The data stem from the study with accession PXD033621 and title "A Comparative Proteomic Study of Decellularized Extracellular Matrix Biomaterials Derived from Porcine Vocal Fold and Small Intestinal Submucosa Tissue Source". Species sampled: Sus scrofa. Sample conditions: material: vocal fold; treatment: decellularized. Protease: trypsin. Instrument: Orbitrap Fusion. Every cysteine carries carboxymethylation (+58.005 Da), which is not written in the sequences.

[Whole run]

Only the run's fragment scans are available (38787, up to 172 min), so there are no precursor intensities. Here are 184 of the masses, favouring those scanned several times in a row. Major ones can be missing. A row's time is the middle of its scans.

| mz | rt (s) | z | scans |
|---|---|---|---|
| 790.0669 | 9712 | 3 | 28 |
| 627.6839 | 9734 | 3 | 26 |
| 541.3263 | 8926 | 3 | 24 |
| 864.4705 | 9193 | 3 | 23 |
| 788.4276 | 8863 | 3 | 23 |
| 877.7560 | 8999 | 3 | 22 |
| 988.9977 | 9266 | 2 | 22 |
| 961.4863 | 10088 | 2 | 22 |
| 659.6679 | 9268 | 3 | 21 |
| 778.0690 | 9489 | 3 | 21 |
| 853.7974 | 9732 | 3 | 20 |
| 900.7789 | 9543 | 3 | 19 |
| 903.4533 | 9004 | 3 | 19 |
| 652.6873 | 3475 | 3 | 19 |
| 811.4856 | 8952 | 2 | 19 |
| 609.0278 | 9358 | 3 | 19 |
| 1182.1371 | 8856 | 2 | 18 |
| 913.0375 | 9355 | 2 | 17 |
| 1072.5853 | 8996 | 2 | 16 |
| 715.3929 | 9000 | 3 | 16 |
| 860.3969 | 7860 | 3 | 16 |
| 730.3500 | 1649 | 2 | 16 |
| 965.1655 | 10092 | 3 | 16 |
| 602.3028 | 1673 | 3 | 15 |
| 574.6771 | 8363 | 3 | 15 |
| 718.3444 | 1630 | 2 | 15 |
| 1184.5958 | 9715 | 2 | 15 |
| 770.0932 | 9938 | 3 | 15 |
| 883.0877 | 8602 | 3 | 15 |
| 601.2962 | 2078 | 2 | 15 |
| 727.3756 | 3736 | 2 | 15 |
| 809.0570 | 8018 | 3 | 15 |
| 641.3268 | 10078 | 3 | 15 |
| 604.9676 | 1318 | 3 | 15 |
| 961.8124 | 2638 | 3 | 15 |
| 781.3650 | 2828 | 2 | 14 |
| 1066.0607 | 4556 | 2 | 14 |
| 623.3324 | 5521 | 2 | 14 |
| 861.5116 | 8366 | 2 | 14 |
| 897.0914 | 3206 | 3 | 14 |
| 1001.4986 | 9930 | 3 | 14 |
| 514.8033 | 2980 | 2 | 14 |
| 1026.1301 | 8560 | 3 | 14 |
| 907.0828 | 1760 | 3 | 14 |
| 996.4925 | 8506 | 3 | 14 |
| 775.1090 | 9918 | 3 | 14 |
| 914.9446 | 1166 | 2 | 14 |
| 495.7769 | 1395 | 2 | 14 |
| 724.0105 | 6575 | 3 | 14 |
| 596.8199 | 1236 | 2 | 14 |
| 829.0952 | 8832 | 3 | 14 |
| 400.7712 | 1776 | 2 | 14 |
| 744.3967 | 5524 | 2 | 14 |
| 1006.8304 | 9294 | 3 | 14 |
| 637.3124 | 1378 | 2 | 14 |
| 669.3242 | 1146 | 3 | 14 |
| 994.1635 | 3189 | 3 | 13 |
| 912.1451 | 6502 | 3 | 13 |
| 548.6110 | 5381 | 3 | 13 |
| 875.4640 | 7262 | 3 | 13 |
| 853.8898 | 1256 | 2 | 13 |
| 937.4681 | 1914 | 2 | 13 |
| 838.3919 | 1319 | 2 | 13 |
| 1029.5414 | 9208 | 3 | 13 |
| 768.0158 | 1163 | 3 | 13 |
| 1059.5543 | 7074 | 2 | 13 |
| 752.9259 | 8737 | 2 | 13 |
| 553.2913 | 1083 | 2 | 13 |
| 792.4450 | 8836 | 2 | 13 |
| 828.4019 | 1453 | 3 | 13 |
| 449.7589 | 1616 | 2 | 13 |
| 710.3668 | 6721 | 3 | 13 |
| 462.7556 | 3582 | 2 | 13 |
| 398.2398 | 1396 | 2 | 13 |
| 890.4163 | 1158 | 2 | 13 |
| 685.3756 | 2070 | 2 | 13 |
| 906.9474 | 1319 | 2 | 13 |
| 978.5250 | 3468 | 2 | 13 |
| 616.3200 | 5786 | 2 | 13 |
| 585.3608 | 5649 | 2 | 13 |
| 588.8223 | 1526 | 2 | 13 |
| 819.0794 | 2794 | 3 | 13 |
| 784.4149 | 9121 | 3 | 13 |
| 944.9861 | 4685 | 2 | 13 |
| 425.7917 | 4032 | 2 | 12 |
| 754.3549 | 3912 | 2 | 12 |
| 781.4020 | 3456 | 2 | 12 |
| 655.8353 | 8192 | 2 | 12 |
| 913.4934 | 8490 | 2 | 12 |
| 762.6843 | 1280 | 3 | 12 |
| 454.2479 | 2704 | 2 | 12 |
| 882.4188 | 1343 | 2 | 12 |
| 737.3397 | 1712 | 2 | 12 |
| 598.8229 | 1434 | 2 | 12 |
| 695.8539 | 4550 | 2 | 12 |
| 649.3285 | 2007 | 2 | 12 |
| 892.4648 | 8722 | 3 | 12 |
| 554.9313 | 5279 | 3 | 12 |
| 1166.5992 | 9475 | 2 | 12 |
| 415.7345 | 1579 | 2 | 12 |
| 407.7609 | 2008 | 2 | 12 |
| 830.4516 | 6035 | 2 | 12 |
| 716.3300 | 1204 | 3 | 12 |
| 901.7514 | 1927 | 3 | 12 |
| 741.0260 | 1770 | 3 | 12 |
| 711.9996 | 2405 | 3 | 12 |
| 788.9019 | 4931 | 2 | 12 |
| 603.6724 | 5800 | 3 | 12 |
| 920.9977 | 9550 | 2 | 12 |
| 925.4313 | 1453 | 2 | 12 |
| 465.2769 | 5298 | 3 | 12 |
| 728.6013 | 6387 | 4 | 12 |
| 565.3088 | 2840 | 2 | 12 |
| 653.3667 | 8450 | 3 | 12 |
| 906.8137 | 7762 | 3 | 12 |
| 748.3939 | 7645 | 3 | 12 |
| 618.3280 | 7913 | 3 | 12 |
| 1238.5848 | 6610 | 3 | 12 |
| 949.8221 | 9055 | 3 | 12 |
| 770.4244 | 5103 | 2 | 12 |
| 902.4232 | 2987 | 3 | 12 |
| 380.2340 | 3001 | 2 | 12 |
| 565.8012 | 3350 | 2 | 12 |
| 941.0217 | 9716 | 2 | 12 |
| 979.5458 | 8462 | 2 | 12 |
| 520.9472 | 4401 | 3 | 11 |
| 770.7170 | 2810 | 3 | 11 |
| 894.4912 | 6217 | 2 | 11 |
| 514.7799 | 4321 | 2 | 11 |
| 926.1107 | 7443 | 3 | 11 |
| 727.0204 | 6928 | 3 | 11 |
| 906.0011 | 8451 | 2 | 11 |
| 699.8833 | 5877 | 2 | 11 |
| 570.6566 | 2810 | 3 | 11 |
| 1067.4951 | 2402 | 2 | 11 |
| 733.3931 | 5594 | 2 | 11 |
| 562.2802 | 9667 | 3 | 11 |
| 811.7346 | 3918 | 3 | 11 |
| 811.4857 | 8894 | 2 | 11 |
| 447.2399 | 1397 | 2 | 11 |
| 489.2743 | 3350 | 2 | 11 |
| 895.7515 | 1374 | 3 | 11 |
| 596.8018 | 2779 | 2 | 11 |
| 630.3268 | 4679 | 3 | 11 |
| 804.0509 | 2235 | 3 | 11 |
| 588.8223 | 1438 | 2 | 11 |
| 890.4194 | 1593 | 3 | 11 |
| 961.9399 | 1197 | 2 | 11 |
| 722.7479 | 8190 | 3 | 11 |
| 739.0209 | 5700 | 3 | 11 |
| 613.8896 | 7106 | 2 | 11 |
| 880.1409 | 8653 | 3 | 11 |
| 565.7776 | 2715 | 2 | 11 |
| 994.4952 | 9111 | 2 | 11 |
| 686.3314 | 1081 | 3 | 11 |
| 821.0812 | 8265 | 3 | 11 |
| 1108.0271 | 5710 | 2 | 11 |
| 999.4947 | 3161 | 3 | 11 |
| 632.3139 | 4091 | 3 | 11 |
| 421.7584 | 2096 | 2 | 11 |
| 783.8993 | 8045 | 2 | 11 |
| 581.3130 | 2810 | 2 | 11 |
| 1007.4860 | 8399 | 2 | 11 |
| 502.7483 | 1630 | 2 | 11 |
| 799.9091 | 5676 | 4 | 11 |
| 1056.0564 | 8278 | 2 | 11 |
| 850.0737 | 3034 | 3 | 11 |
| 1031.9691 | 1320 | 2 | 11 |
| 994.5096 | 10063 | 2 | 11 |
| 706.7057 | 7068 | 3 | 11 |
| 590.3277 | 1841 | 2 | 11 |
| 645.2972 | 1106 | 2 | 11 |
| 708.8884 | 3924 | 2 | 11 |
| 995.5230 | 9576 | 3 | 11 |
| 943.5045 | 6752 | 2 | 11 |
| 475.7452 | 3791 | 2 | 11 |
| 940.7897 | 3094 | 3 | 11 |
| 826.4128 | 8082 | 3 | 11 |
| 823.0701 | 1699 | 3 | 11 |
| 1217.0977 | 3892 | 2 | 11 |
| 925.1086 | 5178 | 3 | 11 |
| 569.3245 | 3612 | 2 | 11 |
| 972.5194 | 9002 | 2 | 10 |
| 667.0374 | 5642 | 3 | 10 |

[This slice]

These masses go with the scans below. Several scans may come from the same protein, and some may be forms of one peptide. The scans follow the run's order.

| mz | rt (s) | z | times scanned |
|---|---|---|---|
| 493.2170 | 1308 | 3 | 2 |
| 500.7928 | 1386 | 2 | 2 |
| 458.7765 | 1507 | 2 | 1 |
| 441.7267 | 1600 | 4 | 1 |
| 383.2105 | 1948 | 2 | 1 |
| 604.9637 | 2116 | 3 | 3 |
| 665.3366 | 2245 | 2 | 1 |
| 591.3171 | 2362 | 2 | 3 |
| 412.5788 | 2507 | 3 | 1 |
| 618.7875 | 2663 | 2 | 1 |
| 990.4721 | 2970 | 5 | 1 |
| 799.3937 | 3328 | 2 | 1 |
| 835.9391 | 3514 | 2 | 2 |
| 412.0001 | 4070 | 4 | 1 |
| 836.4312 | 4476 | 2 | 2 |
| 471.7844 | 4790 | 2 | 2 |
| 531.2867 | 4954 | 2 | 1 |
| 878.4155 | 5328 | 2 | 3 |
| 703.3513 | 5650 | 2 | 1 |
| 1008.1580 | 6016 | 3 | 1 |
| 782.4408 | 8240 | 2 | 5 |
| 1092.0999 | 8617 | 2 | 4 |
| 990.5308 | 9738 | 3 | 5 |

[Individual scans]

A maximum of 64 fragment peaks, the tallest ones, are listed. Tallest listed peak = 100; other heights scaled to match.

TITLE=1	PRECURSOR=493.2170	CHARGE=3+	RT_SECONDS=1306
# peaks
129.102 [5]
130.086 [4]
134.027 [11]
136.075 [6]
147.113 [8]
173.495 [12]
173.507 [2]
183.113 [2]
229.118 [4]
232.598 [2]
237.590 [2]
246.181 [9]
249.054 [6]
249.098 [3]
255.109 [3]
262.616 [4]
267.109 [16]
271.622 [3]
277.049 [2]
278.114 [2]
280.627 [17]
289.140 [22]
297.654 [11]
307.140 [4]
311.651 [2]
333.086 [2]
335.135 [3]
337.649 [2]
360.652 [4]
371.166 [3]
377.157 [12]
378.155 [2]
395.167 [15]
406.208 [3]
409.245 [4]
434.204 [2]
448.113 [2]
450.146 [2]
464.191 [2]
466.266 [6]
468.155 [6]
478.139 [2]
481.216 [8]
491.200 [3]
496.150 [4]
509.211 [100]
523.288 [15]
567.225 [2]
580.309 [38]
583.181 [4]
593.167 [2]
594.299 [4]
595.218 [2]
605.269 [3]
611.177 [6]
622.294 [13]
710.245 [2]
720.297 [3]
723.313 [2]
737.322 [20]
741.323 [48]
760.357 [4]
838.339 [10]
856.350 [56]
Fragment matches: 509.211: b4, 856.350: y8, 741.323: y7, 580.309: y6, 737.322: b6, 267.109: b2, 395.167: b3, 523.288: y5, 622.294: b5, 377.157: b3-18, 838.339: y8-18, 246.181: y2, 481.216: a4, 147.113: y1, 249.054: internal-DC-28, 466.266: y4, 136.075: Y immonium, 129.102: y1-18, 594.299: a5, 360.652: b6-17^2+, 229.118: internal-ID, 130.086: y1-17, 409.245: y3, 335.135: internal-GGGY, 720.297: b6-17, 491.200: b4-18, 605.269: b5-17, 371.166: y7^2+, 255.109: b4^2+, 249.098: b2-18, 278.114: internal-GGY, 311.651: b5^2+, 277.049: internal-DC, 333.086: internal-CGGG
Hits: {"HEQNIDCGGGYVK": 0.99}
Source protein: Calreticulin (CALR, P28491)

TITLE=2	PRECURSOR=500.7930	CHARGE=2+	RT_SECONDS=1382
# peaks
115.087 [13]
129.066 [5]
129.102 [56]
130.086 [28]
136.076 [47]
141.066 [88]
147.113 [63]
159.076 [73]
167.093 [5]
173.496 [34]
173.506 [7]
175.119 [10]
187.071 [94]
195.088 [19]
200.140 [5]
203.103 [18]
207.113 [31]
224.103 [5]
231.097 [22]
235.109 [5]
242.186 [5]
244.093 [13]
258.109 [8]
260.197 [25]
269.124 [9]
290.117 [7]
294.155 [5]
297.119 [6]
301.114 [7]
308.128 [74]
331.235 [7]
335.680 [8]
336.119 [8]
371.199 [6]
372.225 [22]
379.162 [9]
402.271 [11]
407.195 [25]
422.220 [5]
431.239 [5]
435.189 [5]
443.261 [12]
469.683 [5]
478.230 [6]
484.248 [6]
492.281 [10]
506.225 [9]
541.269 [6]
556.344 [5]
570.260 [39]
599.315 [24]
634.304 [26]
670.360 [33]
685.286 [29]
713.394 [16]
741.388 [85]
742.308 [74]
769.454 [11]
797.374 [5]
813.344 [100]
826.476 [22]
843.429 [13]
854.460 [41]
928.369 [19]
Fragment matches: 741.388: b7, 147.113: y1, 129.102: y1-18, 130.086: y1-17, 260.197: y2, 599.315: b5, 713.394: a7, 402.271: y4, 492.281: precursor-17^2+, 335.680: b6^2+, 331.235: y3, 371.199: b7^2+, 242.186: y2-18
Hits: {"RAELEAALK": 0.98}
Source protein: Keratin 8 (KRT4, A0A8D1ZQ85) (or a close relative)
Likely also present: ADAGDYVCK (2+), giving 187.071: b2, 258.109: b3, 308.128: y2, 407.195: y3, 570.260: y4, 685.286: y5, 742.308: y6, 813.344: y7, 928.369: y8

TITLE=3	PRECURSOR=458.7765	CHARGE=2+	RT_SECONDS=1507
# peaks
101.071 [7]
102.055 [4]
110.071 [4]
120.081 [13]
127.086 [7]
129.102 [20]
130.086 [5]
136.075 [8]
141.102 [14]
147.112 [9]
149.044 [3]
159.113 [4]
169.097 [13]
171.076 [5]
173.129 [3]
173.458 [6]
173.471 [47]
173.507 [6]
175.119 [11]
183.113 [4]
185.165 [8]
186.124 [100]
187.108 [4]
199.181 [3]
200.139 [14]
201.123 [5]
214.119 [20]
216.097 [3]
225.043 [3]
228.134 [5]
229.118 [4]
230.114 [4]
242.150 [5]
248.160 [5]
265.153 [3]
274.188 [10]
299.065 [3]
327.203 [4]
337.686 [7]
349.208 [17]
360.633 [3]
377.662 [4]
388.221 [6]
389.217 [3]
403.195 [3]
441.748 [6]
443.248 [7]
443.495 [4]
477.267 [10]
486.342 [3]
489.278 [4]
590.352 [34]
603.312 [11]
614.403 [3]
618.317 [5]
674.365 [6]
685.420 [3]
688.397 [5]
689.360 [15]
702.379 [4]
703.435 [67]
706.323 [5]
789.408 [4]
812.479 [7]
Fragment matches: 186.124: a2, 703.435: y6, 590.352: y5, 129.102: y1-18, 214.119: b2, 349.208: y3, 477.267: y4, 147.112: y1, 101.071: Q immonium, 248.160: y2, 130.086: y1-17, 242.150: internal-LQ, 327.203: b3, 230.114: internal-QT, 685.420: y6-18
Hits: {"NVILQTTK": 0.99}
Source protein: Fc gamma binding protein (FCGBP, A0A8D1ZJ65)

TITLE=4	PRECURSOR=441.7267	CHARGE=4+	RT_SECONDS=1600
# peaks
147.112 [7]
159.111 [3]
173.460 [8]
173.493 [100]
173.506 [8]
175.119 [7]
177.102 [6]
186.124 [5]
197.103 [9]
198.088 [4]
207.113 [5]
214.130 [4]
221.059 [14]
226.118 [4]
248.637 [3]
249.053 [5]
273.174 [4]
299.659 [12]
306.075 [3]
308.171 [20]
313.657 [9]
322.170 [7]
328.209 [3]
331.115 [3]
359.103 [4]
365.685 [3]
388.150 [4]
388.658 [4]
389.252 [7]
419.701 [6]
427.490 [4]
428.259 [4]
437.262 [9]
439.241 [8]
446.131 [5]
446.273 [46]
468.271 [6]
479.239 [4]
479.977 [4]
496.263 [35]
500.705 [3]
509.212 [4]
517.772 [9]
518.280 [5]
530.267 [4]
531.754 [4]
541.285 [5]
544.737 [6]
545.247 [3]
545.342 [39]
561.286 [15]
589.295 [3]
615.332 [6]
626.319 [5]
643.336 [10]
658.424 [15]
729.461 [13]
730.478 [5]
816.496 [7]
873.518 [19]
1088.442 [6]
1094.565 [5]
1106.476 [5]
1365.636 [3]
Fragment matches: 446.273: y5, 545.342: y6, 496.263: b5, 873.518: y10, 561.286: y12^2+, 658.424: y7, 221.059: internal-SC-28, 729.461: y8, 643.336: b6, 197.103: b2-17, 313.657: b6-17^2+, 437.262: y10^2+, 517.772: y11^2+, 439.241: b4, 322.170: b6^2+, 816.496: y9, 389.252: y4, 147.112: y1, 468.271: a5, 544.737: b11-18^2+, 1106.476: b11, 186.124: internal-GK, 249.053: internal-SC, 428.259: y10-18^2+, 509.212: b10-18^2+, 214.130: b2, 226.118: internal-PQ, 273.174: y6^2+, 479.239: b5-17, 248.637: b5^2+, 306.075: internal-SCG, 365.685: b7^2+
Hits: {"GRPQGFSCGSAIVGGGKK": 0.99}
Source protein: Keratin 8 (KRT4, A0A8D1ZQ85) (or a close relative)

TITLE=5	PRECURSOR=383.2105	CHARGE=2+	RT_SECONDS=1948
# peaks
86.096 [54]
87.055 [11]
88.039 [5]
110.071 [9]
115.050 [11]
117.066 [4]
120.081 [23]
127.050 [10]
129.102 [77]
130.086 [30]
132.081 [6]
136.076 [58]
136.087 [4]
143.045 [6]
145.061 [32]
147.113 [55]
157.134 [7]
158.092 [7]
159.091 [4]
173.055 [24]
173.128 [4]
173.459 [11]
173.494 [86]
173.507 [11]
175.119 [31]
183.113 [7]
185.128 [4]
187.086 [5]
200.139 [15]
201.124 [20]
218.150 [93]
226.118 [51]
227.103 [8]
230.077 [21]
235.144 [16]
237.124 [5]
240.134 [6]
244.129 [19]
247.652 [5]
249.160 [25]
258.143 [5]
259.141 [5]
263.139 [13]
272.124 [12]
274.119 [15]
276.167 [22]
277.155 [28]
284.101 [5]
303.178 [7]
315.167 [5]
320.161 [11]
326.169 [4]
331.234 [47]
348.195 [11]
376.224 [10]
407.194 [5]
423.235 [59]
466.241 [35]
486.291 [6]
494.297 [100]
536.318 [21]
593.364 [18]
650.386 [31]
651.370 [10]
Fragment matches: 494.297: y4, 129.102: y1-18, 136.076: Y immonium, 147.113: y1, 86.096: L/I immonium, 145.061: a2, 650.386: y6, 130.086: y1-17, 173.055: b2, 244.129: a3, 593.364: y5, 272.124: b3, 247.652: y4^2+, 88.039: a1
Hits: {"DGVAYLK": 0.55}
Source protein: Uncharacterized protein (A0A4X1URS3), if the peptide is right

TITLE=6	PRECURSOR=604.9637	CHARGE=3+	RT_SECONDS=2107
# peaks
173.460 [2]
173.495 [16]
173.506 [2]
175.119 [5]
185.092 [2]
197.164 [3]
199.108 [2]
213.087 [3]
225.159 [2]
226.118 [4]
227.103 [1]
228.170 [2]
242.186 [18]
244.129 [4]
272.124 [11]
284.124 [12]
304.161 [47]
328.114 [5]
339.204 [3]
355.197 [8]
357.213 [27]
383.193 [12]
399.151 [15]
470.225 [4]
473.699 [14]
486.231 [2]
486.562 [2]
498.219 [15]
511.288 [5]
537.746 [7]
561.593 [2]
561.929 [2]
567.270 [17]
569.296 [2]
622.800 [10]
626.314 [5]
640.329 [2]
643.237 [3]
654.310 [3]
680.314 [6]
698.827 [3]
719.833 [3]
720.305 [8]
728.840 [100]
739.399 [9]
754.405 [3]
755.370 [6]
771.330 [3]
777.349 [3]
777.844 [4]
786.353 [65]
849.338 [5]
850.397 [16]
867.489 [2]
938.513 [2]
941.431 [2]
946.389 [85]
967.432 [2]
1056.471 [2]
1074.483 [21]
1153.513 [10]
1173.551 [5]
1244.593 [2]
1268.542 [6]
Fragment matches: 728.840: y12^2+, 946.389: y7, 786.353: y13^2+, 304.161: y2, 357.213: b3, 1074.483: y8, 242.186: b2, 567.270: y14^3+, 850.397: y14^2+, 399.151: internal-DPDA, 473.699: y7^2+, 383.193: internal-PDAV, 284.124: internal-PDA, 622.800: y10^2+, 739.399: b7, 355.197: internal-KPE, 537.746: y8^2+, 680.314: y11^2+, 755.370: b13^2+, 511.288: internal-PDAVK, 328.114: internal-DPD, 175.119: y1, 1173.551: y9, 849.338: y6, 244.129: internal-KD, 470.225: internal-KPED, 777.844: y13-17^2+, 643.237: internal-PEDWD, 719.833: y12-18^2+, 213.087: internal-DP, 777.349: y13-18^2+, 339.204: b3-18, 640.329: b6, 199.108: internal-PE-28, 228.170: internal-VK, 185.092: internal-DP-28, 867.489: b8, 225.159: b2-17, 569.296: b5, 486.562: y12^3+ isotope, 1244.593: y10, 486.231: y12^3+, 1056.471: y8-18, 227.103: internal-PE
Hits: {"IKDPDAVKPEDWDER": 0.99}
Source protein: Calreticulin (CALR, P28491)

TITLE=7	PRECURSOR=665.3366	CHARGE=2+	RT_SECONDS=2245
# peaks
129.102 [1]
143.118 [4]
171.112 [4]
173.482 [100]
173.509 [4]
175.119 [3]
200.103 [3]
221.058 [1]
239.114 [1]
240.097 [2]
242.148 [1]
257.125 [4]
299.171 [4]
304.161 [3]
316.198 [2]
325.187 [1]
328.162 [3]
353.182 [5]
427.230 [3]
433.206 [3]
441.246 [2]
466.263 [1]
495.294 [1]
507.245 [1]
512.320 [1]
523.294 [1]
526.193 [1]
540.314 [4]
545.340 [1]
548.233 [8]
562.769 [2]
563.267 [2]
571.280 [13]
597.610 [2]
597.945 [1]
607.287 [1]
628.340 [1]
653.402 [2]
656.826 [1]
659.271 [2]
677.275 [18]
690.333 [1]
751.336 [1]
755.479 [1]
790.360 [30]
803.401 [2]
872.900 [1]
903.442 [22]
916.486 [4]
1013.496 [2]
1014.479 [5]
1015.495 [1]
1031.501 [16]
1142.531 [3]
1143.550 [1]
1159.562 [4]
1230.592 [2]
Fragment matches: 790.360: y6, 903.442: y7, 677.275: y5, 1031.501: y8, 571.280: y9-18^2+, 548.233: y4, 1014.479: y8-17, 299.171: b3, 143.118: a2, 540.314: b5, 171.112: b2, 257.125: internal-QQ, 1159.562: y9, 433.206: y3, 427.230: b4, 200.103: internal-AQ, 1142.531: y9-17, 175.119: y1, 328.162: internal-AQQ, 304.161: y2, 1013.496: y8-18, 1230.592: y10, 659.271: y5-18, 441.246: internal-AQQL, 653.402: b6, 656.826: precursor-17^2+, 512.320: a5, 607.287: y10-17^2+, 523.294: b5-17, 507.245: y8-18^2+, 242.148: internal-QL
Hits: {"VAQQLLEDEER": 0.99}
Source protein: Extended synaptotagmin-1 (A0A4X1W947)

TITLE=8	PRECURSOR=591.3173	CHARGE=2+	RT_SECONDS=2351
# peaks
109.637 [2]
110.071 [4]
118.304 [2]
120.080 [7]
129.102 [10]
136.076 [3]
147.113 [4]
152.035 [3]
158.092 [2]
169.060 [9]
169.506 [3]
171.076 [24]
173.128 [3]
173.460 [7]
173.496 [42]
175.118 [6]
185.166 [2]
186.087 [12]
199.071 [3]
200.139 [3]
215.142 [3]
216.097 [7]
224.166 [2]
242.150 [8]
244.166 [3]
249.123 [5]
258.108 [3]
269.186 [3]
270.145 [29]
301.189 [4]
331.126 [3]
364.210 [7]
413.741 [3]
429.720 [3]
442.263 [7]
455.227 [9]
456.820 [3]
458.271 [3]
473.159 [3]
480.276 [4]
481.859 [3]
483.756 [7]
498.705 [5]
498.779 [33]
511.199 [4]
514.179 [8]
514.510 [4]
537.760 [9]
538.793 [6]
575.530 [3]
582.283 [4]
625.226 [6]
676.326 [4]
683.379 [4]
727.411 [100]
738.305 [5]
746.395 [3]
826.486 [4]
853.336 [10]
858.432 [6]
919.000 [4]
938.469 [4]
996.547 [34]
Fragment matches: 727.411: y7, 996.547: y10, 498.779: y10^2+, 270.145: internal-P(+15.99)GV, 171.076: internal-P(+15.99)G, 186.087: b2, 169.060: b2-17, 455.227: b5, 364.210: y7^2+, 175.118: y1, 826.486: y8, 458.271: y4, 413.741: y8^2+, 158.092: a2
Hits: {"GQP(+15.99)GVP(+15.99)GVP(+15.99)GLR": 0.40}
Source protein: Collagen type IV alpha 2 chain (COL4A2, A0A8D0V5T4), if the peptide is right

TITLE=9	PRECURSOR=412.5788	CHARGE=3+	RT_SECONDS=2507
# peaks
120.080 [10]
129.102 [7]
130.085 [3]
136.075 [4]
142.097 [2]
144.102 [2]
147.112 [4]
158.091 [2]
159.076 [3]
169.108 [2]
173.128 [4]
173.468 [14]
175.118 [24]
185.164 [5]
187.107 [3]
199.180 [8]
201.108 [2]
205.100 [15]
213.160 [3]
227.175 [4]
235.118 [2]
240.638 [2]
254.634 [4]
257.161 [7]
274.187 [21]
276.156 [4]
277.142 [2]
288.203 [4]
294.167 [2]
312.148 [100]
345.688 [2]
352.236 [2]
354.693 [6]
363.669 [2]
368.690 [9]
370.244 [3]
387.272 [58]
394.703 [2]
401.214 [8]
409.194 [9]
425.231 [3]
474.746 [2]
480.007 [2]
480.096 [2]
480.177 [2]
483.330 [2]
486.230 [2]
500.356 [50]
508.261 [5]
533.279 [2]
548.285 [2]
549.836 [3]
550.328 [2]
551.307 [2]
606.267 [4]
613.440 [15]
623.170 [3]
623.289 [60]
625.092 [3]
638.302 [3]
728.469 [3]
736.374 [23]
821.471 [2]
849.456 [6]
Fragment matches: 312.148: b5^2+, 623.289: b5, 387.272: y3, 500.356: y4, 175.118: y1, 736.374: b6, 274.187: y2, 613.440: y5, 205.100: b3^2+, 409.194: b3, 368.690: b6^2+, 199.180: internal-IL-28, 257.161: y2-17, 849.456: b7, 185.164: internal-IV-28, 508.261: b4, 254.634: b4^2+, 276.156: b2-18, 227.175: internal-IL, 606.267: b5-17, 425.231: b7^2+, 549.836: y9^2+, 370.244: y3-17, 213.160: internal-IV, 728.469: y6, 294.167: b2, 158.091: y1-17, 483.330: y4-17, 486.230: internal-RDVD, 277.142: b2-17
Hits: {"HRDVDILIVR": 0.99}
Source protein: Isocitric dehydrogenase subunit gamma (A0A8D0V275)

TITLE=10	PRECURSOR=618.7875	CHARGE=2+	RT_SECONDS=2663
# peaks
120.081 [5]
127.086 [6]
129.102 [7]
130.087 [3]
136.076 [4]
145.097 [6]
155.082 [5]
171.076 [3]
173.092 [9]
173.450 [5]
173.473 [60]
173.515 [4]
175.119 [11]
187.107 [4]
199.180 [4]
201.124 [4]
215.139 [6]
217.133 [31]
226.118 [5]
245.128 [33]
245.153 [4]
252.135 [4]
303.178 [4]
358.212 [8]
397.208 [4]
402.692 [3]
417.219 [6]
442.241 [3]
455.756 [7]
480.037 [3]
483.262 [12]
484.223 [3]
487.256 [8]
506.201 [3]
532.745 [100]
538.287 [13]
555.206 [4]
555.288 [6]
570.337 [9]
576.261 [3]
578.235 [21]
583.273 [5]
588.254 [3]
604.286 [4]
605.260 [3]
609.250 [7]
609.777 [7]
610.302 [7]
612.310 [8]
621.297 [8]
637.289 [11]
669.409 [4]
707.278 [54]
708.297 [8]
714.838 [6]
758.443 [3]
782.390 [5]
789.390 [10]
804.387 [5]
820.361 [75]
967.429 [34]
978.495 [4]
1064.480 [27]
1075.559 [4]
Fragment matches: 532.745: y9^2+, 820.361: b7, 707.278: y6, 967.429: y8, 245.128: internal-PF, 217.133: internal-PF-28, 1064.480: y9, 578.235: y5, 175.119: y1, 173.092: b2, 487.256: internal-PFIE, 358.212: internal-PFI, 609.777: precursor-18^2+, 145.097: a2, 120.081: F immonium, 583.273: y10^2+, 155.082: b2-18, 303.178: y3, 252.135: b3-18, 484.223: y8^2+
Hits: {"ATPFIECNGAR": 0.99}
Source protein: Collagen type IV alpha 2 chain (COL4A2, A0A8D0V5T4)

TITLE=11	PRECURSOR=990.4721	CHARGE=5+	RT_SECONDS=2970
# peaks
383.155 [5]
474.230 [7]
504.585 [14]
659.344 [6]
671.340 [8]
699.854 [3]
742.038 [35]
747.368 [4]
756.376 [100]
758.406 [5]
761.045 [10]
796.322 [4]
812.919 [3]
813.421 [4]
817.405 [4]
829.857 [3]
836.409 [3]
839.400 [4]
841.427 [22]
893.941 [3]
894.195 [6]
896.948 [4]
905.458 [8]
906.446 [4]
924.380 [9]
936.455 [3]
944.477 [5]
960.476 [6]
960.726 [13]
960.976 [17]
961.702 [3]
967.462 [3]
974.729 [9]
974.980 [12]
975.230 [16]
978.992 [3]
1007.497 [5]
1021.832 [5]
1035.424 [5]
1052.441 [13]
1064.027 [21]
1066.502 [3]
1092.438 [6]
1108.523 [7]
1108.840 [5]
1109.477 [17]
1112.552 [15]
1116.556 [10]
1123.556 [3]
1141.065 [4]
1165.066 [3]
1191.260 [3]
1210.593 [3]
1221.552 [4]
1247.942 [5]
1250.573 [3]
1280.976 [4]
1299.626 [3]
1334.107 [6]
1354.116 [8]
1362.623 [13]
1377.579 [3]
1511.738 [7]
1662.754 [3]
Fragment matches: -
Hits: not identified

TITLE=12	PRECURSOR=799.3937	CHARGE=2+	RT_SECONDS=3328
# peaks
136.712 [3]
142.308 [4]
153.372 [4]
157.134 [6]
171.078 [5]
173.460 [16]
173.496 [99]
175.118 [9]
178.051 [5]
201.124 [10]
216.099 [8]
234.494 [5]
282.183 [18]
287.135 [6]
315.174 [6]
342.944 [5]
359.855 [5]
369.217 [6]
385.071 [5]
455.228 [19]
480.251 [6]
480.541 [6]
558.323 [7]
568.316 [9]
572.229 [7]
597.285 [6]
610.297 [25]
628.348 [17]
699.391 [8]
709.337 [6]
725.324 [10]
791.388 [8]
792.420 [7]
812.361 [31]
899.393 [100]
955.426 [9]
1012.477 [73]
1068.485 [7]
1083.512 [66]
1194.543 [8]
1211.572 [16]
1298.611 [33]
Fragment matches: 899.393: y8, 1012.477: y9, 1083.512: y10, 1298.611: y12, 812.361: y7, 610.297: y5, 282.183: b3-18, 1211.572: y11, 201.124: b2, 725.324: y6, 568.316: b6-18, 175.118: y1, 216.099: internal-SQ, 1194.543: y11-17, 287.135: internal-SQA, 369.217: b4-18, 597.285: y11-18^2+
Hits: {"LSVSQALSSDQGSYR": 0.99}
Source protein: Prostaglandin F2 receptor negative regulator (A0A8D1GPE4)

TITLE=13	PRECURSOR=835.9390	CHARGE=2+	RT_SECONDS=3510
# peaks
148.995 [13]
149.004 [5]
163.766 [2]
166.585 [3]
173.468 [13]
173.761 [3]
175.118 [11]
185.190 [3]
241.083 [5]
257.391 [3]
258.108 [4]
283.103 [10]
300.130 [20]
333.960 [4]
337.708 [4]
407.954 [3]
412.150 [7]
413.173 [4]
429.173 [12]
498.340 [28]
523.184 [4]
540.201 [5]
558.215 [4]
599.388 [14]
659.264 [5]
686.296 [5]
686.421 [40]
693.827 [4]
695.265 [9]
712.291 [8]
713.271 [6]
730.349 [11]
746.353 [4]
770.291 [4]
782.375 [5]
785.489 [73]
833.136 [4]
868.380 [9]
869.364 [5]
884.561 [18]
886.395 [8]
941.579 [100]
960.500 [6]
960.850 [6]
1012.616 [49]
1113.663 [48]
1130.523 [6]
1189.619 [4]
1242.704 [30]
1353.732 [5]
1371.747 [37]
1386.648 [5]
Fragment matches: 941.579: y9, 785.489: y7, 1012.616: y10, 1113.663: y11, 686.421: y6, 1371.747: y13, 1242.704: y12, 498.340: y4, 300.130: b3, 884.561: y8, 599.388: y5, 429.173: b4, 175.118: y1, 283.103: b3-17, 868.380: b9-18, 886.395: b9, 712.291: b7-18, 412.150: b4-17, 713.271: b7-17, 659.264: b6, 1353.732: y13-18, 869.364: b9-17, 540.201: b5-18, 558.215: b5, 770.291: b8-17, 258.108: internal-QE
Hits: {"NGQEETAGVVSTPLIR": 0.99}
Source protein: SLA class II histocompatibility antigen, DQ haplotype D beta chain (P15983)

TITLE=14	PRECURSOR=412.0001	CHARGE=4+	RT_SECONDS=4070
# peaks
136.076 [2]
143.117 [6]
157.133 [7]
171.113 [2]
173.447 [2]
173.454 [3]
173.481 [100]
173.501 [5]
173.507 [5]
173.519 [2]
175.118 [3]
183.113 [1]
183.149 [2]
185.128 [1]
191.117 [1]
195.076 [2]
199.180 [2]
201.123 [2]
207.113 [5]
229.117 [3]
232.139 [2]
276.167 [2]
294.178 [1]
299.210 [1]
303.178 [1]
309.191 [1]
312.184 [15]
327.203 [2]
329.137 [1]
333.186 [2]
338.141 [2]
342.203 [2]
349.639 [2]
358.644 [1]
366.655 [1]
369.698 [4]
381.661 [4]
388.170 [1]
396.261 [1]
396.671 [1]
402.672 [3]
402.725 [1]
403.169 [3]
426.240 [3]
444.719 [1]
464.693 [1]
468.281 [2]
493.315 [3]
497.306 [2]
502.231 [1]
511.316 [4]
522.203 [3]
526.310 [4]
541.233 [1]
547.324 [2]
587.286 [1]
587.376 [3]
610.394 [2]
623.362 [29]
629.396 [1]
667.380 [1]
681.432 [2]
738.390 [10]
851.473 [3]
Fragment matches: 623.362: y5, 312.184: y5^2+, 738.390: y6, 157.133: a2, 369.698: y6^2+, 526.310: y4, 493.315: b5-18, 851.473: y7, 426.240: y7^2+, 175.118: y1, 681.432: b7, 276.167: y2, 327.203: internal-KPT, 342.203: internal-LID, 185.128: b2, 309.191: internal-KPT-18, 303.178: y5-18^2+
Hits: {"AIKPTLGLIDPLHTR": 0.99}
Source protein: Hydroxyacid-oxoacid transhydrogenase, mitochondrial (A0A8D1VXQ2)

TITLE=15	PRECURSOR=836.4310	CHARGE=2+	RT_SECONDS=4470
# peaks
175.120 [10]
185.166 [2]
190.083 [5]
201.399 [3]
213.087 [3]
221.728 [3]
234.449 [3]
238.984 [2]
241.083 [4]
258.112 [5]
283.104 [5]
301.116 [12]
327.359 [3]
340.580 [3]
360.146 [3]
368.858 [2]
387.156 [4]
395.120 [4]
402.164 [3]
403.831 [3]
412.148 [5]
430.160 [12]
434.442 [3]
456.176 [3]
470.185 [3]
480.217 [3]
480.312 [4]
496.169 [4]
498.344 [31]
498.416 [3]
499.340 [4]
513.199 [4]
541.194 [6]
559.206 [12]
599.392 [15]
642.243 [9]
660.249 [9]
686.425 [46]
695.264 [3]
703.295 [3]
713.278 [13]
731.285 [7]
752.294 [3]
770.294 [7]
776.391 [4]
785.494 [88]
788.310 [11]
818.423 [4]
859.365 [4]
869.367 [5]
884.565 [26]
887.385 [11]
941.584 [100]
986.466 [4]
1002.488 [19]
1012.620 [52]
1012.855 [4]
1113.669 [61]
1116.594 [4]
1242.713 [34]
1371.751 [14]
Compared with scan 13, this peptide measures about 0.98 Da heavier. Recurring here: that scan's y6, y7, y8, y9, y10, y11, y12 and y13. Shifted by that mass: scan 13's b3 to 301.116, b4 to 430.160, b5 to 559.206, b6 to 660.249, b9 to 887.385.
Fragment matches: 941.584: y9, 785.494: y7, 1113.669: y11, 1012.620: y10, 686.425: y6, 1242.713: y12, 498.344: y4, 884.565: y8, 599.392: y5, 1371.751: y13, 713.278: b7-18, 430.160: b4, 559.206: b5, 301.116: b3, 788.310: b8, 887.385: b9, 175.120: y1, 642.243: b6-18, 660.249: b6, 770.294: b8-18, 731.285: b7, 541.194: b5-18, 283.104: b3-18, 869.367: b9-18, 412.148: b4-18, 258.112: internal-QE, 387.156: internal-QEE, 402.164: a4, 703.295: a7, 360.146: internal-EET
Hits: {"N(+0.98)GQEETAGVVSTPLIR": 0.99}
Source protein: SLA class II histocompatibility antigen, DQ haplotype D beta chain (P15983)

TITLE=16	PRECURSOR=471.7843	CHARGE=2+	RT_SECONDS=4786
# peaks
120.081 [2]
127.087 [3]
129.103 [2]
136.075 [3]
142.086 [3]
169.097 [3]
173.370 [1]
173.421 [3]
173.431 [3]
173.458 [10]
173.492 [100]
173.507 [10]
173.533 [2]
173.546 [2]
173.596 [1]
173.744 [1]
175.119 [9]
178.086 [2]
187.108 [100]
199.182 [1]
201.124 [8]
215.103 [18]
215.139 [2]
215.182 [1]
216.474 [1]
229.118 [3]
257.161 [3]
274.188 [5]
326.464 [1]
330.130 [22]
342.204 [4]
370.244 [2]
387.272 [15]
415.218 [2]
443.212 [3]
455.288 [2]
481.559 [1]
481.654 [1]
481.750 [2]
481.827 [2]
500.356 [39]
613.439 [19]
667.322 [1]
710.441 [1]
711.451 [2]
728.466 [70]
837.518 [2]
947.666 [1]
Relative to scan 9, this peptide measures about 293.16 Da lighter. Shared peaks include scan 9's y1, y2, y3, y4, y5 and y6. Moved by the same mass: that scan's b4 to 215.103 (b2 here), b5 to 330.130 (b3 here), b6 to 443.212 (b4 here).
Fragment matches: 187.108: a2, 728.466: y6, 500.356: y4, 330.130: b3, 613.439: y5, 215.103: b2, 387.272: y3, 175.119: y1, 201.124: internal-DI-28, 274.188: y2, 342.204: internal-DIL, 443.212: b4, 229.118: internal-DI, 257.161: y2-17, 415.218: a4, 370.244: y3-17, 455.288: internal-DILI
Hits: {"DVDILIVR": 0.99}
Source protein: Isocitric dehydrogenase subunit gamma (A0A8D0V275)

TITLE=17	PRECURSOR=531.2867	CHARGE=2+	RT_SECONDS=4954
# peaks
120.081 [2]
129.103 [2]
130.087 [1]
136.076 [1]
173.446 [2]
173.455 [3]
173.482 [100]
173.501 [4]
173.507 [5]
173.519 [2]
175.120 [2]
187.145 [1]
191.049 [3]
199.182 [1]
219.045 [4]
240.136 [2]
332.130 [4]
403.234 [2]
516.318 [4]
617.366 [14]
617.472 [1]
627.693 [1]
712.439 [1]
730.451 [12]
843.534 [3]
Fragment matches: 617.366: y5, 730.451: y6, 516.318: y4, 219.045: b2, 332.130: b3, 843.534: y7, 191.049: a2, 403.234: y3, 175.120: y1, 712.439: y6-18
Hits: {"GCILTLVER": 0.99}
Source protein: Eukaryotic translation initiation factor 3 subunit C (EIF3C, A0A4X1UDH9)

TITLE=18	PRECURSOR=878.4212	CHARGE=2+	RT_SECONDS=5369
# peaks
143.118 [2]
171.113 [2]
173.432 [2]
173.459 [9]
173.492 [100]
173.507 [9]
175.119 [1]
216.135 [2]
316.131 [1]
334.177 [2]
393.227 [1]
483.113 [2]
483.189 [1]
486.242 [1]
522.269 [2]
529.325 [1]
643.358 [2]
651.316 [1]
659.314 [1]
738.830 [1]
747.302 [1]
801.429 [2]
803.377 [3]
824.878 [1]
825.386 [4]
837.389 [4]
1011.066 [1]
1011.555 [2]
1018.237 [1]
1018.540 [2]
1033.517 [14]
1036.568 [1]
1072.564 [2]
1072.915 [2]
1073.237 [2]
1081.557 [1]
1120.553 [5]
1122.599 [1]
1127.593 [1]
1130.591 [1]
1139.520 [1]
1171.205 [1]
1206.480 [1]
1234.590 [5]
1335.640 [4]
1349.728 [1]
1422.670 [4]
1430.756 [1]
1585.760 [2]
Fragment matches: 1033.517: y8, 1234.590: b11, 1120.553: y9, 837.389: y6, 1335.640: y11, 1422.670: y12, 143.118: a2, 171.113: b2, 522.269: y4, 334.177: b3, 659.314: y11-18^2+, 651.316: y5, 175.119: y1, 393.227: y3
Hits: {"AVYSTNSPVWEEAFR": 0.99}
Source protein: Extended synaptotagmin-1 (A0A4X1W947)

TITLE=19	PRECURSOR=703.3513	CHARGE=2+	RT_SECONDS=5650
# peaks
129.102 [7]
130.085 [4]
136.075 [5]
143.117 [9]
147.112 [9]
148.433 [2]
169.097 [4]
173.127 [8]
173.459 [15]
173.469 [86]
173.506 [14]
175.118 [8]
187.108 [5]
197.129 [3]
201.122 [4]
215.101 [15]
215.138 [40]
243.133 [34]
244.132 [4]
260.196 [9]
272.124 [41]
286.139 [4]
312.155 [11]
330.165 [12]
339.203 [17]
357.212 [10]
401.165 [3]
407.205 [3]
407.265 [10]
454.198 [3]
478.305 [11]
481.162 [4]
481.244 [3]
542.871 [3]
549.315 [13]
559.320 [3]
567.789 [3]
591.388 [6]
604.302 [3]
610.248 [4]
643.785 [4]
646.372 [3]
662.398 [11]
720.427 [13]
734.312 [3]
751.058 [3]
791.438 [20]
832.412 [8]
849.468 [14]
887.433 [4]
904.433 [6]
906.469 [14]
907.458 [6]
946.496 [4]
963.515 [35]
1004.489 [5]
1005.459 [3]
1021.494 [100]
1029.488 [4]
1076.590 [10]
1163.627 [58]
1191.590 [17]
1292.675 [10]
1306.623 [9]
Fragment matches: 1021.494: y8, 272.124: b3, 791.438: y6, 1191.590: y10, 215.101: b2, 906.469: y7, 549.315: y4, 662.398: y5, 1306.623: y11, 175.118: y1, 187.108: a2, 286.139: internal-DGL, 244.132: a3, 567.789: y9^2+, 401.165: internal-DGLN(+0.98)
Hits: {"VDGLN(+0.98)DEINFLR": 0.99}
Source protein: Keratin 8 (KRT4, A0A8D1ZQ85) (or a close relative)

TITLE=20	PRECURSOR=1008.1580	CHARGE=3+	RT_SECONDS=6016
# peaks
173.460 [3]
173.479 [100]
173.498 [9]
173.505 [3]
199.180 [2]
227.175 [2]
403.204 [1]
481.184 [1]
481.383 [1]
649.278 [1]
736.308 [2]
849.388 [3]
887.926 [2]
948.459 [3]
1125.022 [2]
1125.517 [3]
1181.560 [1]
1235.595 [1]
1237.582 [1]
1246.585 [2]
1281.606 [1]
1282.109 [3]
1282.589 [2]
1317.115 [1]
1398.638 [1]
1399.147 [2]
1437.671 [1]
Fragment matches: 849.388: y7, 1282.109: y23^2+ isotope, 1125.517: y20^2+ isotope, 948.459: y8, 736.308: y6, 1399.147: y25^2+ isotope, 227.175: b2, 199.180: a2, 1125.022: y20^2+, 887.926: y16^2+, 1181.560: y21^2+, 403.204: y3, 1235.595: y11, 1437.671: y13, 1317.115: y24^2+, 1281.606: y23^2+, 649.278: y5, 1398.638: y25^2+, 1237.582: y22-17^2+
Hits: {"ILYAAELSQMQTHVSDTSVVLSMDNNR": 0.99}
Source protein: Keratin 8 (KRT4, A0A8D1ZQ85) (or a close relative)

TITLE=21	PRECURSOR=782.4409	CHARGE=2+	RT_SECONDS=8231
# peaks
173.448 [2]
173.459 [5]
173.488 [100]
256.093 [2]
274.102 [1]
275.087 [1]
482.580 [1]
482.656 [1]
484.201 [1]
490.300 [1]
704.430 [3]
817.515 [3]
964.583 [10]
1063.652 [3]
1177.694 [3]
Fragment matches: 964.583: y8, 704.430: y6, 1177.694: y10, 817.515: y7, 1063.652: y9, 256.093: b3-18, 490.300: y4, 484.201: b5-17, 274.102: b3
Hits: {"GTDLNVFITILTTR": 0.99}
Source protein: Annexin A1 (ANXA1, P19619)

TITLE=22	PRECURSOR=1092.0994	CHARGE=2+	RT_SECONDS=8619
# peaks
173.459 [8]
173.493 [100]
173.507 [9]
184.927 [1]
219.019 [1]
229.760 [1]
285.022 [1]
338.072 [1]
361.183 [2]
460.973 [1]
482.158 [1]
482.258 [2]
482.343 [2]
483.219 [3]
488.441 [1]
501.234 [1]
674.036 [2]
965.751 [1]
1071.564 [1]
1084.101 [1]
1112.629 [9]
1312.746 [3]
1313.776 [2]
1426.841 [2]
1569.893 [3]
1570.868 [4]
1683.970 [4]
Fragment matches: 1112.629: y10, 1312.746: y12, 1569.893: y15, 483.219: b6-18, 361.183: y3, 1071.564: b12, 501.234: b6
Hits: {"GEGTGVLGSLSLPLSELLVADR": 0.60}
Source protein: Extended synaptotagmin-1 (A0A4X1W947), if the peptide is right

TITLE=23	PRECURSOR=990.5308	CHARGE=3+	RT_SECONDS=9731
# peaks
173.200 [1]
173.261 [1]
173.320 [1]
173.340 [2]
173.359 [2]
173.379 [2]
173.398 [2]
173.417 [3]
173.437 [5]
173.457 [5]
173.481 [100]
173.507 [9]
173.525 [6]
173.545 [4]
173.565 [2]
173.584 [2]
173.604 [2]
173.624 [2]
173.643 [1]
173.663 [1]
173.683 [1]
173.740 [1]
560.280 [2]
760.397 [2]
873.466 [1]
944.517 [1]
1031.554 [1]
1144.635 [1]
Fragment matches: 560.280: y5, 760.397: y7, 1144.635: y11, 944.517: y9, 1031.554: y10
Hits: {"SSESPTANVLLSPLSVATALSALSLGAEQR": 0.60}
Source protein: Serpin family F member 1 (A0A8D1K1R0), if the peptide is right

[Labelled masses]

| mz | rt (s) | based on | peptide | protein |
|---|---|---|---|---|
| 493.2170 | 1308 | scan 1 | HEQNIDCGGGYVK | CALR |
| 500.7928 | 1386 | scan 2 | RAELEAALK | KRT4 (or a close relative) |
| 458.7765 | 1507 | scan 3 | NVILQTTK | FCGBP |
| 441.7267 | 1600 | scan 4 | GRPQGFSCGSAIVGGGKK | KRT4 (or a close relative) |
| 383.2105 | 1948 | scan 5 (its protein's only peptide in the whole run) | DGVAYLK (uncertain) | Uncharacterized protein (A0A4X1URS3), if the peptide is right (rests on one peptide) |
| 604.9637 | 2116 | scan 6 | IKDPDAVKPEDWDER | CALR |
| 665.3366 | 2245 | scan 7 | VAQQLLEDEER | Extended synaptotagmin-1 (A0A4X1W947) |
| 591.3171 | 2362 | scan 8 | GQP(+15.99)GVP(+15.99)GVP(+15.99)GLR (only a guess) | COL4A2, if the peptide is right |
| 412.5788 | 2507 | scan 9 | HRDVDILIVR | Isocitric dehydrogenase subunit gamma (A0A8D0V275) |
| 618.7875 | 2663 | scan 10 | ATPFIECNGAR | COL4A2 |
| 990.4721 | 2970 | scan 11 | unlabelled | - |
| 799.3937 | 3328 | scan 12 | LSVSQALSSDQGSYR | Prostaglandin F2 receptor negative regulator (A0A8D1GPE4) |
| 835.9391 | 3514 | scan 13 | NGQEETAGVVSTPLIR | SLA class II histocompatibility antigen, DQ haplotype D beta chain (P15983) |
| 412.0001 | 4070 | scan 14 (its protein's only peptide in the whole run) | AIKPTLGLIDPLHTR | Hydroxyacid-oxoacid transhydrogenase, mitochondrial (A0A8D1VXQ2) (rests on one peptide) |
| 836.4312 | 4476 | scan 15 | N(+0.98)GQEETAGVVSTPLIR | SLA class II histocompatibility antigen, DQ haplotype D beta chain (P15983) |
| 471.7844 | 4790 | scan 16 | DVDILIVR | Isocitric dehydrogenase subunit gamma (A0A8D0V275) |
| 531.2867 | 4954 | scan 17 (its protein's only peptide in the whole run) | GCILTLVER | EIF3C (rests on one peptide) |
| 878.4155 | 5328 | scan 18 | AVYSTNSPVWEEAFR | Extended synaptotagmin-1 (A0A4X1W947) |
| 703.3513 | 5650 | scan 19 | VDGLN(+0.98)DEINFLR | KRT4 (or a close relative) |
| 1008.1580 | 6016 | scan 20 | ILYAAELSQMQTHVSDTSVVLSMDNNR | KRT4 (or a close relative) |
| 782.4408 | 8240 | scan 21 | GTDLNVFITILTTR | ANXA1 |
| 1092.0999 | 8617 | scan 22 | GEGTGVLGSLSLPLSELLVADR (uncertain) | Extended synaptotagmin-1 (A0A4X1W947), if the peptide is right |
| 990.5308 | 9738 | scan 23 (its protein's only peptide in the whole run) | SSESPTANVLLSPLSVATALSALSLGAEQR (uncertain) | Serpin family F member 1 (A0A8D1K1R0), if the peptide is right (rests on one peptide) |

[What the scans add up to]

- Scans 1 and 6: 2 peptides of Calreticulin (CALR, P28491). These scans cover residues 99-111 and 208-222 of its 417 residues.
- Scans 2, 4, 19 and 20: 4 peptides of Keratin 8 (KRT4, A0A8D1ZQ85). These scans cover residues 10-27, 271-309 and 410-418 of its 535 residues.
- Scans 7 and 18: 2 peptides of Extended synaptotagmin-1 (A0A4X1W947). These scans cover residues 102-112 and 524-538 of its 1109 residues. Scan 22 may belong here too.
- Scans 9 and 16: 2 peptides of Isocitric dehydrogenase subunit gamma (A0A8D0V275). These scans cover residues 202-211 of its 466 residues.